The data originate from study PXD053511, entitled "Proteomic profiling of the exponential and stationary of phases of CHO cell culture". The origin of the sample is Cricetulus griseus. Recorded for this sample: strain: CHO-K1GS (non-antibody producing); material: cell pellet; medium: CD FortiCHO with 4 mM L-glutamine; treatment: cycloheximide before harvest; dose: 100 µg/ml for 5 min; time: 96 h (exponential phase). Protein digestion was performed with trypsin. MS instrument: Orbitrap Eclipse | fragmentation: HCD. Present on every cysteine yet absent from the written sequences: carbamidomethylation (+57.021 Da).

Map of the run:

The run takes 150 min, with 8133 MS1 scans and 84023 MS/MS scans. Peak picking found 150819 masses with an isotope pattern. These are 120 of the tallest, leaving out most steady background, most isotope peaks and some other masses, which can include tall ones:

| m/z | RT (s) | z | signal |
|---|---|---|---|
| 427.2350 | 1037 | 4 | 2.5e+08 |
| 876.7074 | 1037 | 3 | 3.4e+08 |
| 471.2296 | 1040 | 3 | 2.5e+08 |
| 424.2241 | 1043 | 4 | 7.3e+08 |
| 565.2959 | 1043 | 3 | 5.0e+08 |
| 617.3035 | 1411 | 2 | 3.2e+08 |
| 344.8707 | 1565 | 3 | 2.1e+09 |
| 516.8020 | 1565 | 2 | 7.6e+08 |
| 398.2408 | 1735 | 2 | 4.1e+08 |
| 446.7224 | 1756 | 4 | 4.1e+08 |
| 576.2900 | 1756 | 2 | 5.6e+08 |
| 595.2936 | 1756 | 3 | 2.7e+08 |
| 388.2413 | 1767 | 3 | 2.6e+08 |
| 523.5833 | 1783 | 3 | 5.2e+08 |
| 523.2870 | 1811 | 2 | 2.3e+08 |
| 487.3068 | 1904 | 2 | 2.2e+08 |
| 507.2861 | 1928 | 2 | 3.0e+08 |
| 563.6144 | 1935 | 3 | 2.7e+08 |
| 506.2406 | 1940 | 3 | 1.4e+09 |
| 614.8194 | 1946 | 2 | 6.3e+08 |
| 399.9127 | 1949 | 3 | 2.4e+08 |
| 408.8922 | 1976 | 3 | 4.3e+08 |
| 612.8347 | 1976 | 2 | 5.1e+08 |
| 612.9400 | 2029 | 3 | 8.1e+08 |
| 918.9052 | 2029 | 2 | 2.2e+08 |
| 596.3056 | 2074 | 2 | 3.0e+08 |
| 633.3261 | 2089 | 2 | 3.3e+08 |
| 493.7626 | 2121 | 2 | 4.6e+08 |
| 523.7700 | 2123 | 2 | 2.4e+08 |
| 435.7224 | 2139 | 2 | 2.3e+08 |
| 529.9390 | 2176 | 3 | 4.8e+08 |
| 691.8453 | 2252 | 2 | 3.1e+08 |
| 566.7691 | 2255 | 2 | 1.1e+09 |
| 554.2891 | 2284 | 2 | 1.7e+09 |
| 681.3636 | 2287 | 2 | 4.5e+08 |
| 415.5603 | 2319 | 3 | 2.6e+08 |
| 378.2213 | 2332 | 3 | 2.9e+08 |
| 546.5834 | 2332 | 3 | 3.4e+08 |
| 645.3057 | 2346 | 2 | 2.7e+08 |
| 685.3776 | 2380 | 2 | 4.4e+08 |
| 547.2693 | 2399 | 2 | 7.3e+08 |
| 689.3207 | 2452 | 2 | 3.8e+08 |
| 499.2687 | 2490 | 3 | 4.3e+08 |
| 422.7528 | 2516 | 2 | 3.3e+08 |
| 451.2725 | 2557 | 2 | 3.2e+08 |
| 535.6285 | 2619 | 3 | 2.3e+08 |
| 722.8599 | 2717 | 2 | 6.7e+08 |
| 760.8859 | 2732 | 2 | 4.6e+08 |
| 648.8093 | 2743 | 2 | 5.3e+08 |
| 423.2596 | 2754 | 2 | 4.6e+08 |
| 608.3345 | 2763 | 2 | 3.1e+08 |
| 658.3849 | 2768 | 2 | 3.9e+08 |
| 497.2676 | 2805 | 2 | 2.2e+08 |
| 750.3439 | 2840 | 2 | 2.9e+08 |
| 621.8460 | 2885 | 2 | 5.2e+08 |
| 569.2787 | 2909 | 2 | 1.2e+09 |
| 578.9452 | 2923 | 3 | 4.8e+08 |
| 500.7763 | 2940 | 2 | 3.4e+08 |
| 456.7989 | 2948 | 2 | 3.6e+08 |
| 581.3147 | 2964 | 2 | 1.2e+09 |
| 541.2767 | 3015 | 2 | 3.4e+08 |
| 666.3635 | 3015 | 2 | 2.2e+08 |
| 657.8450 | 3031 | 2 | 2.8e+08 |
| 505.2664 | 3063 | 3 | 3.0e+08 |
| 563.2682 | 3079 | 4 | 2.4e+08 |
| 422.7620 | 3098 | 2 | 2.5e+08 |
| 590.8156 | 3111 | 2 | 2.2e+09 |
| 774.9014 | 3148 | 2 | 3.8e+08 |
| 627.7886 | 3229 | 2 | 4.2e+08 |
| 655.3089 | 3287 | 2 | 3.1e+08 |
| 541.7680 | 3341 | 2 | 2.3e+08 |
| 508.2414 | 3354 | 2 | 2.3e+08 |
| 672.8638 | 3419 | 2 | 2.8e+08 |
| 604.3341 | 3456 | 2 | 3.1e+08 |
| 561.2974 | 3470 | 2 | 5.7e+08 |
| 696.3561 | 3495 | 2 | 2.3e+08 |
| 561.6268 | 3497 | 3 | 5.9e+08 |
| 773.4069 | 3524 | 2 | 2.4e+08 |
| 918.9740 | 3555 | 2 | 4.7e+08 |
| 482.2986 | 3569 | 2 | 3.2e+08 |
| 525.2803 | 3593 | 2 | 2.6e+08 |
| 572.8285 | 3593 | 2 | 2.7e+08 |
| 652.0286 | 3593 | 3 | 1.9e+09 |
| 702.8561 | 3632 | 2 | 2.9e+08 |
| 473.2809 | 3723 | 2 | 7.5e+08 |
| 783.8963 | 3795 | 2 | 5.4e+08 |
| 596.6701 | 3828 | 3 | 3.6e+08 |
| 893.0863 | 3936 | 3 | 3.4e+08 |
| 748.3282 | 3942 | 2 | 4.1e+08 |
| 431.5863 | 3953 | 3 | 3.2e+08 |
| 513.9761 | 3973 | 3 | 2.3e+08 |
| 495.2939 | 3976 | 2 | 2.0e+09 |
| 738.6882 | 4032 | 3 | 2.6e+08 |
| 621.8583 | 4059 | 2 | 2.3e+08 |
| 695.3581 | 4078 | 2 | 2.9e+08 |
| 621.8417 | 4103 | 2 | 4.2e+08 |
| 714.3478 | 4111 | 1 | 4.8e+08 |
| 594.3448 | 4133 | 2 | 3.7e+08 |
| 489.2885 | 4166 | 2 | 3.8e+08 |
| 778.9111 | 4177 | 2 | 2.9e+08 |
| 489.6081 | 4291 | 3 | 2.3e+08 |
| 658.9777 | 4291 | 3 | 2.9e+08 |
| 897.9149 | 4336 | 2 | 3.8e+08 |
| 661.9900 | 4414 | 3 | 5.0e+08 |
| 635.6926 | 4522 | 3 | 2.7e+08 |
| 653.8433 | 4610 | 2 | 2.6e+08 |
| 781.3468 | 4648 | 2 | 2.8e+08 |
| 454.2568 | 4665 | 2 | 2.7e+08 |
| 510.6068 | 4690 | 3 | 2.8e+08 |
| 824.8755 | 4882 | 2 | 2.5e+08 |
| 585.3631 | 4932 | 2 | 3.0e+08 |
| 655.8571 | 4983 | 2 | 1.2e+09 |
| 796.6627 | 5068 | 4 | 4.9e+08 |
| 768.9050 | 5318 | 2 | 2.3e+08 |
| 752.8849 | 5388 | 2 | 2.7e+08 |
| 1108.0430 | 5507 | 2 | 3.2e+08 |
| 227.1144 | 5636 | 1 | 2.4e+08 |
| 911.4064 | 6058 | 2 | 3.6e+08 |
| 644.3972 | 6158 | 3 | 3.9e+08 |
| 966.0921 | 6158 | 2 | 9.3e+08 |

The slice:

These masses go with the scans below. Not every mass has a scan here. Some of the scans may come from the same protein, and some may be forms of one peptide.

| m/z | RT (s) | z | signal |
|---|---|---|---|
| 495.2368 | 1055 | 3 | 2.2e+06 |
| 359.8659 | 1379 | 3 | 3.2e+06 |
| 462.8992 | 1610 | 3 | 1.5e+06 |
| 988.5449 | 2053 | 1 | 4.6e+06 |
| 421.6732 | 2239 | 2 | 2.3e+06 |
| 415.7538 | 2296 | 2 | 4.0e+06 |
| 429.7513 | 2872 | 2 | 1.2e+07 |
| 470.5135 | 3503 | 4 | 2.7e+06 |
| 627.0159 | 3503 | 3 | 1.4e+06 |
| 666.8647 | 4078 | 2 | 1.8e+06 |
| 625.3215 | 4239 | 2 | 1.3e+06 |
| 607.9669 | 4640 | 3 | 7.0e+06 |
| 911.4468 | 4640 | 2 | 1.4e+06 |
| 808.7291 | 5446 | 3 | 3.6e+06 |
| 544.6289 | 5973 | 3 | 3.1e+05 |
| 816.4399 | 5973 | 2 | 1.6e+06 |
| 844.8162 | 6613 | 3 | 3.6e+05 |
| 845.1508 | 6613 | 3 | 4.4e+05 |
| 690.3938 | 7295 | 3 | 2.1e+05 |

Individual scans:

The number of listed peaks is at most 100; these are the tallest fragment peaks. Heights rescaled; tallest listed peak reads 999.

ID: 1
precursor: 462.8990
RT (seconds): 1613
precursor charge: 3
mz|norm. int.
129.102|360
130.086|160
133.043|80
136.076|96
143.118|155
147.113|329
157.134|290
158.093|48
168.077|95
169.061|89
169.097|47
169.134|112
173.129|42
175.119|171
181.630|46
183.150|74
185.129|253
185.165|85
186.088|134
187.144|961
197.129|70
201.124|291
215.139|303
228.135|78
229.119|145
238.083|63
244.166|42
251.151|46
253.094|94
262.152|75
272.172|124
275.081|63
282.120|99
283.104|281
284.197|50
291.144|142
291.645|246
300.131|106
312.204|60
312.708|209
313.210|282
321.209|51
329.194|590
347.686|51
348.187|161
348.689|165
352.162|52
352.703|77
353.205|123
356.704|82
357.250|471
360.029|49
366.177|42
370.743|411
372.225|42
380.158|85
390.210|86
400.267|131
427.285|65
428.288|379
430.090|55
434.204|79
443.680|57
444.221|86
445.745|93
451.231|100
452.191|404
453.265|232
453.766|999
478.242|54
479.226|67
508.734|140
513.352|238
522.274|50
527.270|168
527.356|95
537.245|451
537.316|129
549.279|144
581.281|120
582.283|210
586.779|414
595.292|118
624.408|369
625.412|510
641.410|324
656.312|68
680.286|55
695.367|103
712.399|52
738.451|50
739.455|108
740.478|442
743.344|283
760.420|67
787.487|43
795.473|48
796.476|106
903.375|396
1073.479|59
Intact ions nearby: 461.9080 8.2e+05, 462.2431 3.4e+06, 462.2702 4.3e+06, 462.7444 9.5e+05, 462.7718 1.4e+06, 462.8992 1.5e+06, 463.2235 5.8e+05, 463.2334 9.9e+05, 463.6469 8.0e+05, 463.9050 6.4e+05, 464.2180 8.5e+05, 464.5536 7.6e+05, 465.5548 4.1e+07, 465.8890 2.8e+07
Ions assigned:
Imm-C(cam)	133.043
y1-NH3	158.093
y1	175.119
a2	187.144
b2-H2O	197.129
b2	215.139
y2	262.152
y3	390.210
y7-NH3^2	443.680
y7^2	452.191
y8^2	508.734
y4	527.270
y9^2	537.245
y10^2	586.779
y5	656.312
y6	743.344
y7	903.375
y9	1073.479
Candidate: TLVGICSEHQSR
Assignment confidence: 99%
Alternative assignments: none close
Source protein: Protein unc-45 homolog A (Unc45a, A0A9J7FQL1)
Another precursor seems to contribute: AIVQLKPR (2+, m/z 462.80): b2 185.129, y2 272.172, b3 284.197, y3 400.267, y4 513.352, y5 641.410, y6 740.478

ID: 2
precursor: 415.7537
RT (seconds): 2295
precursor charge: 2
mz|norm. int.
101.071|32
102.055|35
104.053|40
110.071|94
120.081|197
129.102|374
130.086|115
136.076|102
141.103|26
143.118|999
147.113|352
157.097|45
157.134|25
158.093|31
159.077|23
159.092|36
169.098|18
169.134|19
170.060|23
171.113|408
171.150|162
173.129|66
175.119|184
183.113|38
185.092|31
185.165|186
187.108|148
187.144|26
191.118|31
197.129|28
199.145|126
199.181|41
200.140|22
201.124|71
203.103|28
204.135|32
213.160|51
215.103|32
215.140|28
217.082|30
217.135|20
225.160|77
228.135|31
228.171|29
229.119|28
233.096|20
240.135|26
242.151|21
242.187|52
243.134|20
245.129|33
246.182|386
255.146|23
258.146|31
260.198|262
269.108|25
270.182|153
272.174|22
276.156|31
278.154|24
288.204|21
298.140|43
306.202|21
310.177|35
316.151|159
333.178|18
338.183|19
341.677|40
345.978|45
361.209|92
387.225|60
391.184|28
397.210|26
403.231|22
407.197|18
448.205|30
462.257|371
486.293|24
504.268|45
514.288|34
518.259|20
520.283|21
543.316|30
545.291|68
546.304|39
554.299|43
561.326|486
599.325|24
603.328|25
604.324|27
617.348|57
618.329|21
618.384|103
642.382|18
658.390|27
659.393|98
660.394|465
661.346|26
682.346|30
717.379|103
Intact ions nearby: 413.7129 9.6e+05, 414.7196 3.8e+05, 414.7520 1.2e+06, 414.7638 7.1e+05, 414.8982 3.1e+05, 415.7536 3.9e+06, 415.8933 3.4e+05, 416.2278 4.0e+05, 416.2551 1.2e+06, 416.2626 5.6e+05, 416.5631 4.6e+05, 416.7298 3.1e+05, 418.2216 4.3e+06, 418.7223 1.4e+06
Ions assigned:
y1-H2O	129.102
y1-NH3	130.086
a2	143.118
y1	147.113
b2	171.113
internal VV-CO	171.150
internal VT-CO	173.129
internal VT-H2O	183.113
internal LV-CO	185.165
internal DV-CO	187.108
internal VV	199.145
internal VT	201.124
internal LV	213.160
internal DV	215.103
internal TD	217.082
y2-H2O	228.171
a3	242.187
y2	246.182
b3	270.182
internal VTD-H2O	298.140
internal VTD	316.151
y3	361.209
y4	462.257
y5-H2O	543.316
y5	561.326
y6-H2O	642.382
y6	660.394
Candidate: GLVVTDVK
Assignment confidence: 99%
Alternative assignments: none close
Source protein: Chitinase domain-containing protein 1 (H671_3g9873, A0A061IEN5)

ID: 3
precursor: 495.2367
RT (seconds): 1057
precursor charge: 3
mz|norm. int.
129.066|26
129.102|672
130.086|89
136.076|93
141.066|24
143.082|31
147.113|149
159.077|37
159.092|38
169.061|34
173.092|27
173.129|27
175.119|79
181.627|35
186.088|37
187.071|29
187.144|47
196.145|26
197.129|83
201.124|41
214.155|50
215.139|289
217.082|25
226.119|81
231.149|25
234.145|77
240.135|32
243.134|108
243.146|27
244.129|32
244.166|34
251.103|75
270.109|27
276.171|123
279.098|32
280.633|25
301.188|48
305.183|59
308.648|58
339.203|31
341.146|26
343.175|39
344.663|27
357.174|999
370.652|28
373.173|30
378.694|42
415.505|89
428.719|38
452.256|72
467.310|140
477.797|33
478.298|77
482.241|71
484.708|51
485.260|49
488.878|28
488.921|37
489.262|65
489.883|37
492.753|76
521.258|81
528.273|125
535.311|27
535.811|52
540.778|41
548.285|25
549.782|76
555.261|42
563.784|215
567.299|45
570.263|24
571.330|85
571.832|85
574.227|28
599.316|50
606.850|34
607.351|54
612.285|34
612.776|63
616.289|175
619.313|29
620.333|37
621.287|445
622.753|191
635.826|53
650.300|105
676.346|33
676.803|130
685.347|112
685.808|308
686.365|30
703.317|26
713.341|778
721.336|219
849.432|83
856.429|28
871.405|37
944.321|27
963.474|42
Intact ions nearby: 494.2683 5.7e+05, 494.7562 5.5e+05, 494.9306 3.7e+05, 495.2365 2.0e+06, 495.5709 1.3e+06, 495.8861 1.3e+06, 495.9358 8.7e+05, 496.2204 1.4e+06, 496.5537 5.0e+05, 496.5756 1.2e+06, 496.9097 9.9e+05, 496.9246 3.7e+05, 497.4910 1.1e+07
Ions assigned:
y1-H2O	129.102
y1-NH3	130.086
Imm-Y	136.076
y1	147.113
a2	215.139
y2	234.145
b2	243.134
y3	305.183
y9^2	482.241
y5	521.258
y10-NH3^2	555.261
y11-H2O^2	612.285
y11-NH3^2	612.776
y11^2	621.287
y6	650.300
y12-H2O^2	676.803
y12^2	685.808
y7	721.336
y8	849.432
y9	963.474
Candidate: LEDYNKAESEASK
Assignment confidence: 99%
Alternative assignments: none close
Source protein: Protein unc-45 homolog A (Unc45a, A0A9J7FQL1)

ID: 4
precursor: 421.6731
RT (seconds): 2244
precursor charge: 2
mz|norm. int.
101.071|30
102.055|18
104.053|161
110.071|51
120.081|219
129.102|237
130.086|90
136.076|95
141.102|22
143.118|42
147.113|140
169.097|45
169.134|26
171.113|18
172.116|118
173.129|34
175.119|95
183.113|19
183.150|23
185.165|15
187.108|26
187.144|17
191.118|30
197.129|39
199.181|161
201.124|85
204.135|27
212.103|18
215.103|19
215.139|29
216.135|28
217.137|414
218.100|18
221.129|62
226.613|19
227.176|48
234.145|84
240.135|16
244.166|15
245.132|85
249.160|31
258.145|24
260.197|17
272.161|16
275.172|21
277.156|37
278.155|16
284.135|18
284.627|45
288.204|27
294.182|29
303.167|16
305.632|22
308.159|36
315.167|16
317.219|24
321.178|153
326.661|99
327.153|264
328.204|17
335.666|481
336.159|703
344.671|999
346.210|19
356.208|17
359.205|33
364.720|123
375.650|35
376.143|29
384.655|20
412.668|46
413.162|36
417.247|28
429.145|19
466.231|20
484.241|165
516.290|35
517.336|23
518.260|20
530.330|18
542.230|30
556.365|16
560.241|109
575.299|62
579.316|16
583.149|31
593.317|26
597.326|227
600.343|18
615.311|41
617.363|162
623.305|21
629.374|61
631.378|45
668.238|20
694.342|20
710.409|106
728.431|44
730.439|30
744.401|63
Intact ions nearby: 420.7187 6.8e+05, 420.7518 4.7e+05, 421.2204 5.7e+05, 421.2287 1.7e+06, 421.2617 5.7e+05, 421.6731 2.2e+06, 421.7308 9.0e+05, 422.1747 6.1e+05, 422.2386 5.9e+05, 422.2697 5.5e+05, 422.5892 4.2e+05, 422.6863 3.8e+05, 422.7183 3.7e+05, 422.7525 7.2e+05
Ions assigned: -
Candidate: unidentified

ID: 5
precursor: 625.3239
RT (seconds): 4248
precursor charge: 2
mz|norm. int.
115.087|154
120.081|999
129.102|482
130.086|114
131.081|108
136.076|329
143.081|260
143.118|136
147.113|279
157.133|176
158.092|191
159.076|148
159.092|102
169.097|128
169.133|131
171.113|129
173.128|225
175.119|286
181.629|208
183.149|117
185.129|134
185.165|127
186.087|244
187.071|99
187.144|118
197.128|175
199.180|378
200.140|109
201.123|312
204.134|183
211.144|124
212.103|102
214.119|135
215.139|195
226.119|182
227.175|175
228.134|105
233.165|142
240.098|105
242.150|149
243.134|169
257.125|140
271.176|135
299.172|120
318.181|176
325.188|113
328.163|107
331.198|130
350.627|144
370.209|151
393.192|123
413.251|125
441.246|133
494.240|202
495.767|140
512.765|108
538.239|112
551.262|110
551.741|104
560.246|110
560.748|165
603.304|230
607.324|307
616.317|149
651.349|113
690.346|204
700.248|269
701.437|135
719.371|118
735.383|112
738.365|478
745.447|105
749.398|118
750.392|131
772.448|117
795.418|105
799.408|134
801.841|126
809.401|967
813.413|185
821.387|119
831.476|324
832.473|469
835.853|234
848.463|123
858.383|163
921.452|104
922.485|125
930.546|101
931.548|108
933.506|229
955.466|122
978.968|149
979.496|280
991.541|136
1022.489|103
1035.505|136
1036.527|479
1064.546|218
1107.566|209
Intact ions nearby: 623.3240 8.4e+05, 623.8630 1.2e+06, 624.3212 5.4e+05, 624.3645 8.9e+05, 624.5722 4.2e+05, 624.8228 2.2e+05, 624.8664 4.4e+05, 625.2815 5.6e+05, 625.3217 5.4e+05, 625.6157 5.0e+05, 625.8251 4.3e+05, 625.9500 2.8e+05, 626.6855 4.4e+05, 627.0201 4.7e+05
Ions assigned:
a2	115.087
b2	143.081
y1-NH3	158.092
y1	175.119
internal AGG	186.087
b3	214.119
internal GGL	228.134
internal GLA	242.150
internal AAGG	257.125
internal AGGL	299.172
b5	328.163
y3	393.192
a6	413.251
b6	441.246
y4	494.240
y5	607.324
parent-H2O^2	616.317
y6	738.365
y7	809.401
y8	922.485
y10	1036.527
y11	1107.566
Candidate: AAAGGLAMLTSMR
Assignment confidence: 99%
Alternative assignments: none close
Source protein: Protein unc-45 homolog A (Unc45a, A0A9J7FQL1)

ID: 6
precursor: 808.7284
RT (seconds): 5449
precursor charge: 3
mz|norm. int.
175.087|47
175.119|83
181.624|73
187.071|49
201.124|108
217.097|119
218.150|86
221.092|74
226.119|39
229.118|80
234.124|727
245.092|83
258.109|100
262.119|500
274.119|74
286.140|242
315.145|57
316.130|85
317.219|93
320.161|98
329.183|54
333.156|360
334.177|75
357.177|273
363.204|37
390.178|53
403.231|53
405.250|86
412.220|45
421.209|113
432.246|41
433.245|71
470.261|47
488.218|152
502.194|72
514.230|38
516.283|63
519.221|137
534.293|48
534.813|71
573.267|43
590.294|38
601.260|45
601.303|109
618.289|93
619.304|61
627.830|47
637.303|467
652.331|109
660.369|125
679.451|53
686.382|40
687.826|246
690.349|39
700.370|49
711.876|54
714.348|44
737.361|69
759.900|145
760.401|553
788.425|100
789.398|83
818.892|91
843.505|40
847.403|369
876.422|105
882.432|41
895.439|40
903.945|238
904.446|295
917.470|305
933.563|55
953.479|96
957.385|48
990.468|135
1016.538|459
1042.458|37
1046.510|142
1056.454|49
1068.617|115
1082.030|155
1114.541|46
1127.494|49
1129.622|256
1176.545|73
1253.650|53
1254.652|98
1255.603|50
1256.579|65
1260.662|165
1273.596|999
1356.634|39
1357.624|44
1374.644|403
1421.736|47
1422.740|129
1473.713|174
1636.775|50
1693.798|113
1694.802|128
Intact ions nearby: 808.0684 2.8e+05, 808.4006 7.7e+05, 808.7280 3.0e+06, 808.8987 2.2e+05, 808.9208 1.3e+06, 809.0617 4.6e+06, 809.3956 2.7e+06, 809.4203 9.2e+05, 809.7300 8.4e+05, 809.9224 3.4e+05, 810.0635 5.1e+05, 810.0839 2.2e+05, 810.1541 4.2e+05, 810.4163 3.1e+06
Ions assigned:
internal GE	187.071
y2-NH3	201.124
y2	218.150
internal GY	221.092
a2	234.124
b2-NH3	245.092
internal AGE	258.109
b2	262.119
b3-H2O	315.145
b3-NH3	316.130
y3	317.219
internal GYV	320.161
b3	333.156
internal LGY	334.177
b4	390.178
internal GYVT	421.209
y4	432.246
internal VLGY	433.245
b5-NH3	502.194
b5	519.221
a6	590.294
b6-NH3	601.260
b6	618.289
y11^2	637.303
y6	652.331
y12^2	687.826
b7-NH3	714.348
y13^2	737.361
y14^2	818.892
y15^2	847.403
y8	876.422
y16-NH3^2	895.439
y16^2	903.945
y16^2 13C	904.446
y17^2	953.479
y9	990.468
y19^2	1046.510
y20^2	1082.030
y10	1176.545
y11-NH3	1256.579
y11	1273.596
y12-H2O	1356.634
y12-NH3	1357.624
y12	1374.644
y13	1473.713
y14	1636.775
y15	1693.798
y15 13C	1694.802
Candidate: NFAGEVLGYVTPWNSHGYDVAK
Assignment confidence: 99%
Alternative assignments: none close
Source protein: Chitinase domain-containing protein 1 (H671_3g9873, A0A061IEN5)
Another precursor seems to contribute: DLGAMIVEQGTVLDR (2+, m/z 808.92): y1 175.119, b2 229.118, b3 286.140, b4 357.177, y3 403.231, b5 488.218, b6 601.303, y6 660.369, b7 700.370, y7 788.425, y8 917.470, y9 1016.538, y10 1129.622, y11 1260.662

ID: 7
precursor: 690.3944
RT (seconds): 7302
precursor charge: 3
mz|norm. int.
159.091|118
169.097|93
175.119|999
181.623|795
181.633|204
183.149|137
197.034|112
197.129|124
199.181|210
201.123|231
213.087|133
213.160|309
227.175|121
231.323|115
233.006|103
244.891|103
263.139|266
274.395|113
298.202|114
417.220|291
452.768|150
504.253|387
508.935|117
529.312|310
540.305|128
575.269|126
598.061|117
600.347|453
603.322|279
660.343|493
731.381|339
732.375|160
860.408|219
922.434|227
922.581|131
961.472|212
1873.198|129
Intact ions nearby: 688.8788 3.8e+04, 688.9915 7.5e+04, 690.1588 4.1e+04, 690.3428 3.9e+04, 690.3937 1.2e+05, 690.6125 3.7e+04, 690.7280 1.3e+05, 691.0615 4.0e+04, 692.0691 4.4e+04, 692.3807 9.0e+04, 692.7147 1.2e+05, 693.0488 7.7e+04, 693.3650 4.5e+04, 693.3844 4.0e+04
Ions assigned:
y1	175.119
internal LI-CO	199.181
internal IS	201.123
b2	213.160
internal LI	227.175
y4	417.220
y5	504.253
y6	603.322
y7	660.343
y8	731.381
y10	961.472
Candidate: VLISNLLELLTEAGVSGQGR
Assignment confidence: 90%
Alternative assignments: none close
Source protein: Protein unc-45 homolog A (Unc45a, A0A9J7FQL1)

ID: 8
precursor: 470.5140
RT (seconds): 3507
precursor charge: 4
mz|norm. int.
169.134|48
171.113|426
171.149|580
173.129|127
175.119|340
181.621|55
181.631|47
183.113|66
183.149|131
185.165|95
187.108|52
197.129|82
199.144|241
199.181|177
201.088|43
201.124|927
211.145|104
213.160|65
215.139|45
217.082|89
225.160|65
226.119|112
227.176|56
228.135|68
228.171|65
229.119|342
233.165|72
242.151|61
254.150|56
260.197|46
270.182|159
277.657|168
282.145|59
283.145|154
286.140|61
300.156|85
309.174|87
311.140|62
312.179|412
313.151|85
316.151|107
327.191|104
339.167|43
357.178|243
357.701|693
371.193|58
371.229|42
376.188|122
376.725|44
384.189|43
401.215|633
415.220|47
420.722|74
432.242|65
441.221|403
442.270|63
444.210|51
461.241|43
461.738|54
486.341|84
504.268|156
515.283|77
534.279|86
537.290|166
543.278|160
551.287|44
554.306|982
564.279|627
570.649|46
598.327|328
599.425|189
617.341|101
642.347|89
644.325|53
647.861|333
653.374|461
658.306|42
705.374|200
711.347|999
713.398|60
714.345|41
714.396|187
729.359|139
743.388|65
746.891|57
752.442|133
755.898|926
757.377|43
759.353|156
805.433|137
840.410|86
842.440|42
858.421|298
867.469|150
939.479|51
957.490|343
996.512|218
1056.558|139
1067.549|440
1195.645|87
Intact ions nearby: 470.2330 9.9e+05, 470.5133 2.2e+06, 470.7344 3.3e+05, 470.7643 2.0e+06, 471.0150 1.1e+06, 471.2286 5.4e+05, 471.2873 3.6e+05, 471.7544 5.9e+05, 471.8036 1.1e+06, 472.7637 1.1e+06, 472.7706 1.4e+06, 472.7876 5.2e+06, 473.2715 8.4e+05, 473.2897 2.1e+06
Against scan 2, this peptide measures about 1048.53 Da heavier. Recurring here: scan 2's b2 and b3. Moved by the same mass: scan 2's y1 to 1195.645 (y10 here).
Ions assigned:
b2	171.113
y1	175.119
b3	270.182
y4^2	277.657
y2	312.179
internal VTD	316.151
y5^2	327.191
y6^2	376.725
internal VVTD	415.220
y11^3	432.242
y3	441.221
b9^2	442.270
internal KAED	444.210
y13^3	504.268
y9^2	534.279
y14^3	537.290
y4	554.306
y10^2	598.327
y11^2	647.861
y5	653.374
y12^2	705.374
y13-H2O^2	746.891
y6	752.442
y13^2	755.898
y14^2	805.433
y7	867.469
y8	996.512
y9	1067.549
y10	1195.645
Candidate: GLVVTDVKAEDVVLEHR
Assignment confidence: 99%
Alternative assignments: none close
Source protein: Chitinase domain-containing protein 1 (H671_3g9873, A0A061IEN5)
Another precursor seems to contribute: DLFYPER (2+, m/z 470.23): b2 229.119, b3 376.188, y3 401.215, y4 564.279, y5 711.347

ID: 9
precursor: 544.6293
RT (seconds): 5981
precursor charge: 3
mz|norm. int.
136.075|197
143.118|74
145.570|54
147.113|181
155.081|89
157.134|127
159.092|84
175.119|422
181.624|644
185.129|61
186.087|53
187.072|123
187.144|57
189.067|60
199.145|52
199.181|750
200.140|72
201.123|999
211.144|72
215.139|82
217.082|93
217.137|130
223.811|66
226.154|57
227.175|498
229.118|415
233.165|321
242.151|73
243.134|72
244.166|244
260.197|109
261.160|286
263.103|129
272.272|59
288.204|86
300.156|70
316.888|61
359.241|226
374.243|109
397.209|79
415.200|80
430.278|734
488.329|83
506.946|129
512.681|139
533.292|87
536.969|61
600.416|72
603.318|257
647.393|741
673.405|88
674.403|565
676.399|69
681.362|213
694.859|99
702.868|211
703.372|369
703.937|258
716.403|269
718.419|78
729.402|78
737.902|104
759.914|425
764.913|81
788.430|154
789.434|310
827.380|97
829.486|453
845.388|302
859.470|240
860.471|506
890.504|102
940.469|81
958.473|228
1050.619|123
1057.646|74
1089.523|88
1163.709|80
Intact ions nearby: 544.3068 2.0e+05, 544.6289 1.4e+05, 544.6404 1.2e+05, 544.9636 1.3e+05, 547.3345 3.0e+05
Ions assigned:
y1	175.119
a2	199.181
b2	227.175
y2	288.204
y3	359.241
y4	430.278
y6	674.403
b8-H2O	827.380
b8	845.388
b9-H2O	940.469
b9	958.473
b10	1089.523
Candidate: LLDTGETDLMLAALR
Assignment confidence: 99%
Alternative assignments: none close
Source protein: Protein unc-45 homolog A (Unc45a, A0A9J7FQL1)
Another precursor seems to contribute: DLADWLNIK (2+, m/z 544.29): y1 147.113, b2 229.118, y2 260.197, b3 300.156, y3 374.243, y5 673.405, y6 788.430, y7 859.470

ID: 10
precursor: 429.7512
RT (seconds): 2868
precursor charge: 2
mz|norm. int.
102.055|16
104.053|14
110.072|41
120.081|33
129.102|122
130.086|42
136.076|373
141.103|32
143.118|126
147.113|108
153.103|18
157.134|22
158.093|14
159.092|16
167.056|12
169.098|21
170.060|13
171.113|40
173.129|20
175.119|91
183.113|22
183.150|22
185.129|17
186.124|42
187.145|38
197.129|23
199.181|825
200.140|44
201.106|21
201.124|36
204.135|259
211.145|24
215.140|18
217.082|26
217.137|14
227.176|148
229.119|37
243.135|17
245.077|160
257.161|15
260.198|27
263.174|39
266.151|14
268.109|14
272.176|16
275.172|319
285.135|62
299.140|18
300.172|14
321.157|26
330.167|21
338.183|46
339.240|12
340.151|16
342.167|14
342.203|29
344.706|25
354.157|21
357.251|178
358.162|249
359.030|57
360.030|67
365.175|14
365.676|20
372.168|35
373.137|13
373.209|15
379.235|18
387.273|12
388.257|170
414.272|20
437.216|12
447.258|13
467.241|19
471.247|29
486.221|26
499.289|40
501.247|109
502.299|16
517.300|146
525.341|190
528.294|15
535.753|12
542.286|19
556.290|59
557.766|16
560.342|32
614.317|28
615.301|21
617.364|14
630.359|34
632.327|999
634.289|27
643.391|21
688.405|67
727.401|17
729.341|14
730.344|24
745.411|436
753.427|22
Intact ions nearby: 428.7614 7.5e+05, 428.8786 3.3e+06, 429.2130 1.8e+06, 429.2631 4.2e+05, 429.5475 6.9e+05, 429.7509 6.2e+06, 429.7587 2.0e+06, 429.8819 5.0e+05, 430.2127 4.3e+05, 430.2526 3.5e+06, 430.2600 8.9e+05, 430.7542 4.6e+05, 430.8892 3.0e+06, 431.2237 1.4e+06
Ions assigned:
Imm-E	102.055
y1-H2O	129.102
y1-NH3	130.086
y1	147.113
internal LA-CO	157.134
internal LA	185.129
y2-H2O	186.124
a2	199.181
internal LD-CO	201.124
y2	204.135
internal EL-CO	215.140
internal DE-CO	217.082
b2	227.176
internal LD	229.119
internal EL	243.135
internal DE	245.077
y3-H2O	257.161
y3	275.172
internal LDE-H2O	340.151
b3	342.203
internal LDE	358.162
y7^2	373.209
y4	388.257
b4	471.247
y5-H2O	499.289
y5	517.300
y6-H2O	614.317
y6-NH3	615.301
y6	632.327
y7-H2O	727.401
y7	745.411
Candidate: LLDELAGK
Assignment confidence: 90%
Alternative assignments: none close
Another precursor seems to contribute: FHSLAPMYYR (3+, m/z 428.88): y1 175.119, b2 285.135, y2 338.183, b3 372.168, y3 501.247, b5 556.290, y5 729.341

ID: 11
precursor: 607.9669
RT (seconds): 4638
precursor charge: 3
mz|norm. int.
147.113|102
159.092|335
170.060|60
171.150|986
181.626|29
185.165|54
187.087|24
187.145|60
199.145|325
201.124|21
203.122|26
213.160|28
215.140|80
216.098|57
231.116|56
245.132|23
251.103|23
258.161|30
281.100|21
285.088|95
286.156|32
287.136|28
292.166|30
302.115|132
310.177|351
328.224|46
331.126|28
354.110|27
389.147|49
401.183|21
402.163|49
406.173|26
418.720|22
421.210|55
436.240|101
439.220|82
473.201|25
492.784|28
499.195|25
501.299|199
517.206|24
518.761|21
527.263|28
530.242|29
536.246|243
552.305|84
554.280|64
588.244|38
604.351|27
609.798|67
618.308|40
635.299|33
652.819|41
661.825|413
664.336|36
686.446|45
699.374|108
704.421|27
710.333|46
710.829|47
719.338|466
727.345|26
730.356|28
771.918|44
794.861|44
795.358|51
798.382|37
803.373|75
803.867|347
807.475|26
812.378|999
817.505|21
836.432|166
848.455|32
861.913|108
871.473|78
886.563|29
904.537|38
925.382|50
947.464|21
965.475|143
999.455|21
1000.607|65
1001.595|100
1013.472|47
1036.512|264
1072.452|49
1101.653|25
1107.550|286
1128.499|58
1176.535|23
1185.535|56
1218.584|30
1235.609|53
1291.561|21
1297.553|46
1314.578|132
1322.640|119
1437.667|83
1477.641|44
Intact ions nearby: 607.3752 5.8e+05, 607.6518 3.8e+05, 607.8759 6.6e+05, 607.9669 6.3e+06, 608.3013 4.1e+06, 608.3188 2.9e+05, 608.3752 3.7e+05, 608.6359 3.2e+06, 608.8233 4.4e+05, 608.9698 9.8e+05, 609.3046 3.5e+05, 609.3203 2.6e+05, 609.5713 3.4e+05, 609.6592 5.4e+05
Ions assigned:
y1	147.113
Imm-W	159.092
a2	171.150
b2	199.145
internal SQ	216.098
internal VW-CO	258.161
internal VW	286.156
internal SQA	287.136
y2-H2O	292.166
internal WD	302.115
y2	310.177
internal DSQ	331.126
internal WDS	389.147
internal VWD	401.183
internal DSQA	402.163
y6^2	418.720
y3-H2O	421.210
y3	439.220
internal WDSQ	517.206
y8^2	518.761
internal EHFL	527.263
y4	552.305
y9^2	554.280
y10-NH3^2	609.798
y10^2	618.308
y11-H2O^2	652.819
y11^2	661.825
y5	699.374
y12-H2O^2	710.333
y12-NH3^2	710.829
y12^2	719.338
y13-H2O^2	803.373
y13-NH3^2	803.867
y13^2	812.378
y6	836.432
y14^2	861.913
y7-H2O	947.464
y7	965.475
y8	1036.512
y9	1107.550
y10-NH3	1218.584
y10	1235.609
y11	1322.640
y12	1437.667
Candidate: VVWDSQAAEHFLEYK
Assignment confidence: 99%
Alternative assignments: none close
Source protein: Chitinase domain-containing protein 1 (H671_3g9873, A0A061IEN5)

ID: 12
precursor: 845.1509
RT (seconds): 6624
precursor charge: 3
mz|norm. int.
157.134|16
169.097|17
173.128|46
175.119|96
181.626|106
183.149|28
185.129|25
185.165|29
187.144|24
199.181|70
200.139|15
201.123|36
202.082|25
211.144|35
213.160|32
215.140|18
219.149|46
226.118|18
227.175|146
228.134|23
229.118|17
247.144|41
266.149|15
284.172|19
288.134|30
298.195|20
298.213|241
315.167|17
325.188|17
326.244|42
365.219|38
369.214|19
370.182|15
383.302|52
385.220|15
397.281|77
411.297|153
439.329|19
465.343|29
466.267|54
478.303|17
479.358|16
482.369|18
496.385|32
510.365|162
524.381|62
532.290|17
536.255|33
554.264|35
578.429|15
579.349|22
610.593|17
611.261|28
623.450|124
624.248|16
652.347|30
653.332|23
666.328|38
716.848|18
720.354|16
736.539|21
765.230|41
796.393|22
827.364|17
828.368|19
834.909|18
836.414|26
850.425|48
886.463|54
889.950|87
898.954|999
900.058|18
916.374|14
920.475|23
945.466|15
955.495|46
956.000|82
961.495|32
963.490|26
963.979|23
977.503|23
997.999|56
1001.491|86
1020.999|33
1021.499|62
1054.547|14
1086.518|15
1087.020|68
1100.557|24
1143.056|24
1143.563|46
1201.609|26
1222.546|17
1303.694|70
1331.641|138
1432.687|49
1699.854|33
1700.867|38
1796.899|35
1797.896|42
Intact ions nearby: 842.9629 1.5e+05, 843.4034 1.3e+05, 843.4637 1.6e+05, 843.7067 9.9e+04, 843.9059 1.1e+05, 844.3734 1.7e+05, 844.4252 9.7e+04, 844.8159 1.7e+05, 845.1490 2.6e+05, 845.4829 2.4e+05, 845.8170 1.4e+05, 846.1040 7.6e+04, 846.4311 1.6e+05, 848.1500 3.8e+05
Ions assigned:
internal LA-CO	157.134
internal PA	169.097
internal VT-CO	173.128
internal IP-CO	183.149
internal LA	185.129
internal LV-CO	185.165
a2	199.181
internal VT	201.123
internal IP	211.144
internal LV	213.160
b2	227.175
internal PPA	266.149
y2	284.172
b3	298.213
internal ILV	326.244
internal PPAV	365.219
internal PAVT	369.214
a4	383.302
y3	385.220
internal AILV	397.281
b4	411.297
internal ILVI	439.329
internal PPAVT	466.267
a5	496.385
b5	524.381
y4	532.290
b6	623.450
y12^2	666.328
y13^2	716.848
y6	720.354
b7	736.539
y16^2	850.425
y17-H2O^2	889.950
y17^2	898.954
y18^2	955.495
y18^2 13C	956.000
y8	961.495
y12	1331.641
y13	1432.687
y16	1699.854
y16 13C	1700.867
y17	1796.899
y17 13C	1797.896
Candidate: LLAILVIPPAVTPGTDQLGMFTHK isolated at M+1
Assignment confidence: 99%
Alternative assignments: none close
Source protein: Chitinase domain-containing protein 1 (H671_3g9873, A0A061IEN5)

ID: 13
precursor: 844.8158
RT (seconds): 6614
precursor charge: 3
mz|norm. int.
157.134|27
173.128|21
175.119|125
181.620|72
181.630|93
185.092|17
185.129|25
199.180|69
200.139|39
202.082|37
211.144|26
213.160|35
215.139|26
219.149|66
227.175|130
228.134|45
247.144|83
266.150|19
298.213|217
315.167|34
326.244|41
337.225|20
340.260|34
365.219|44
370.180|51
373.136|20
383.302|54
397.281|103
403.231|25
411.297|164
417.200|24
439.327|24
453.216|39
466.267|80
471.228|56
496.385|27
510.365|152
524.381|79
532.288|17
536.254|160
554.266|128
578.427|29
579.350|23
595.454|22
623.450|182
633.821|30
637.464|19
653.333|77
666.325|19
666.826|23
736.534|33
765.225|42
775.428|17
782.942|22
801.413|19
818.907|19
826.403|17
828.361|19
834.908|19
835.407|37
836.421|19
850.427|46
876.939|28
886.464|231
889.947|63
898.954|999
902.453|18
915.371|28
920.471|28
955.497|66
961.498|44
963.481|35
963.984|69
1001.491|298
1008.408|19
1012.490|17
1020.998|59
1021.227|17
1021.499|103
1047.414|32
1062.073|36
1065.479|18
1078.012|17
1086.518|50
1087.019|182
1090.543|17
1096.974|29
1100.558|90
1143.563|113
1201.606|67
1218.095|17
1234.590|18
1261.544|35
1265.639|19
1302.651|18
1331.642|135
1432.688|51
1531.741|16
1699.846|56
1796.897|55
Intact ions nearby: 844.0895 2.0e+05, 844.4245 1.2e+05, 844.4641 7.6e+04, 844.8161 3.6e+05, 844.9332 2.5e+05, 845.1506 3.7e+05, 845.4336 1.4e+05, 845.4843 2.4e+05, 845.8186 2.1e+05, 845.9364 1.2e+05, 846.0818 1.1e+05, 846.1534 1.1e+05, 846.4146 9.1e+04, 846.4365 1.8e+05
Ions assigned:
a2	199.180
b2	227.175
internal PPA	266.150
b3	298.213
internal ILV	326.244
internal PPAV	365.219
a4	383.302
internal AILV	397.281
b4	411.297
internal ILVI	439.327
internal PPAVT	466.267
a5	496.385
b5	524.381
y4	532.288
a6	595.454
b6	623.450
y12^2	666.325
y12^2 13C	666.826
b7	736.534
y16^2	850.427
y17-H2O^2	889.947
y17^2	898.954
y18^2	955.497
y8	961.498
y11	1234.590
y12	1331.642
y13	1432.688
y16	1699.846
y17	1796.897
Candidate: LLAILVIPPAVTPGTDQLGMFTHK
Assignment confidence: 99%
Alternative assignments: none close
Source protein: Chitinase domain-containing protein 1 (H671_3g9873, A0A061IEN5)

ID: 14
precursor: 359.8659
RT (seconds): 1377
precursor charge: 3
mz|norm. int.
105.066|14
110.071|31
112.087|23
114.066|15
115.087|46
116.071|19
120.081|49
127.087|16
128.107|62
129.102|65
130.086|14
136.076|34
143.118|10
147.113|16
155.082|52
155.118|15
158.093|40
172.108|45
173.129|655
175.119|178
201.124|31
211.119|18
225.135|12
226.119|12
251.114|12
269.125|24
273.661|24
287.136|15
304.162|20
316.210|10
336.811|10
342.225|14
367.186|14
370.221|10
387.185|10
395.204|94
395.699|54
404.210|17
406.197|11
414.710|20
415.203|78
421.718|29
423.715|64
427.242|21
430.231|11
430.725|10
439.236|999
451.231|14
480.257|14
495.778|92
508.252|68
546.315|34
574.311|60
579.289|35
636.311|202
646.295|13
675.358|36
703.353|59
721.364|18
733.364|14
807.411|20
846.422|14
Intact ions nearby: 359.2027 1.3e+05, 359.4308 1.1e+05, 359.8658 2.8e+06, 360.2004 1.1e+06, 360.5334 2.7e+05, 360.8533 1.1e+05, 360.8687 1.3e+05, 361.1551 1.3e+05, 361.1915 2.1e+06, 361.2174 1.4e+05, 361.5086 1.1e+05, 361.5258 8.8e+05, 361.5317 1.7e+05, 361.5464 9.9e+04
Ions assigned: -
Candidate: no confident match

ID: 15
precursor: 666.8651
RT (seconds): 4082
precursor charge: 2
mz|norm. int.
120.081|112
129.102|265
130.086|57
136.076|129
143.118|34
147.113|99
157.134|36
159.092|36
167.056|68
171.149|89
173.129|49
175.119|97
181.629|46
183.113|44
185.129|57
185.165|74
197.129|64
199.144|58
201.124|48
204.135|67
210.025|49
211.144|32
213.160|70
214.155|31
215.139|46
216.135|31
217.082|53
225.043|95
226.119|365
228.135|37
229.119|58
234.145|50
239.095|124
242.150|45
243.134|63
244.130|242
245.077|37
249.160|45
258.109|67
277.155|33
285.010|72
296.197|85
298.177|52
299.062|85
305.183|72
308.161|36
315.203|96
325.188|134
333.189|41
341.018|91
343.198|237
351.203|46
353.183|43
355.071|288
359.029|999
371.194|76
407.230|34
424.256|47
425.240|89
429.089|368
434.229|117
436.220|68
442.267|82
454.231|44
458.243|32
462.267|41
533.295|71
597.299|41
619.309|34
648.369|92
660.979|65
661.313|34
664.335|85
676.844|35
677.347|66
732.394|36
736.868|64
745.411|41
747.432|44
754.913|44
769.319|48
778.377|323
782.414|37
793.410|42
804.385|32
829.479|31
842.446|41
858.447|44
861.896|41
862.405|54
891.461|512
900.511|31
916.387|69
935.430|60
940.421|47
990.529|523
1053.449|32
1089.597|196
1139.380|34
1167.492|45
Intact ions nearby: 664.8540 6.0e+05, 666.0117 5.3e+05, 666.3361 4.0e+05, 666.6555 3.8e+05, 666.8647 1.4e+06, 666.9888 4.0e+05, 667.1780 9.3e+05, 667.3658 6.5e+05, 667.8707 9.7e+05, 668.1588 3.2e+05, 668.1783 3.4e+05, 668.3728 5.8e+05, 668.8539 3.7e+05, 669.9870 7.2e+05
Ions assigned:
y1-H2O	129.102
y1-NH3	130.086
y1	147.113
a3	216.135
b3-H2O	226.119
y2	234.145
b3	244.130
y3	305.183
a4	315.203
b4-H2O	325.188
b4	343.198
b5-H2O	424.256
y4	434.229
b5	442.267
internal VLNM	458.243
y5	533.295
y6	664.335
y7	778.377
y8	891.461
y9	990.529
y10	1089.597
Candidate: GSVVVLNMVEASK
Assignment confidence: 99%
Alternative assignments: none close
Source protein: Protein unc-45 homolog A (Unc45a, A0A9J7FQL1)

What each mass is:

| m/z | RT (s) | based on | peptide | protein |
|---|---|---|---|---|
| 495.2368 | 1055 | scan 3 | LEDYNKAESEASK | Unc45a |
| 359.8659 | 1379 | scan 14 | no label | - |
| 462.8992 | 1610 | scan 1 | TLVGICSEHQSR | Unc45a |
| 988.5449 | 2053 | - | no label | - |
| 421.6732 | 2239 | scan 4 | no label | - |
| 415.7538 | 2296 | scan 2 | GLVVTDVK | Chitinase domain-containing protein 1 (A0A061IEN5) |
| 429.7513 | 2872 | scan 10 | LLDELAGK | - |
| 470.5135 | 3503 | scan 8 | GLVVTDVKAEDVVLEHR | Chitinase domain-containing protein 1 (A0A061IEN5) |
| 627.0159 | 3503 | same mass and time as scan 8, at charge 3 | GLVVTDVKAEDVVLEHR | Chitinase domain-containing protein 1 (A0A061IEN5) |
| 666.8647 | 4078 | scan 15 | GSVVVLNMVEASK | Unc45a |
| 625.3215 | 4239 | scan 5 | AAAGGLAMLTSMR | Unc45a |
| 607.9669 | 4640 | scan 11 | VVWDSQAAEHFLEYK | Chitinase domain-containing protein 1 (A0A061IEN5) |
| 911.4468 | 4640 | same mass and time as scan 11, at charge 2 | VVWDSQAAEHFLEYK | Chitinase domain-containing protein 1 (A0A061IEN5) |
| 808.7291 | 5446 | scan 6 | NFAGEVLGYVTPWNSHGYDVAK | Chitinase domain-containing protein 1 (A0A061IEN5) |
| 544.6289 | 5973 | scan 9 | LLDTGETDLMLAALR | Unc45a |
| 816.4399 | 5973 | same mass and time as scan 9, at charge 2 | LLDTGETDLMLAALR | Unc45a |
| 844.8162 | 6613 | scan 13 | LLAILVIPPAVTPGTDQLGMFTHK | Chitinase domain-containing protein 1 (A0A061IEN5) |
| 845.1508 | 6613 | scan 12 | LLAILVIPPAVTPGTDQLGMFTHK isolated at M+1 | Chitinase domain-containing protein 1 (A0A061IEN5) |
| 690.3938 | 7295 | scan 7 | VLISNLLELLTEAGVSGQGR | Unc45a |

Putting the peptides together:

- Scans 1, 3, 5, 7, 9 and 15: 6 peptides of Protein unc-45 homolog A (Unc45a, A0A9J7FQL1). These scans cover residues 113-125, 245-271, 335-354, 879-891 and 924-936 of its 986 residues.
- Scans 2, 6, 8, 11, 12 and 13: 5 peptides of Chitinase domain-containing protein 1 (H671_3g9873, A0A061IEN5). These scans cover residues 66-82, 93-114, 238-261 and 349-363 of its 410 residues.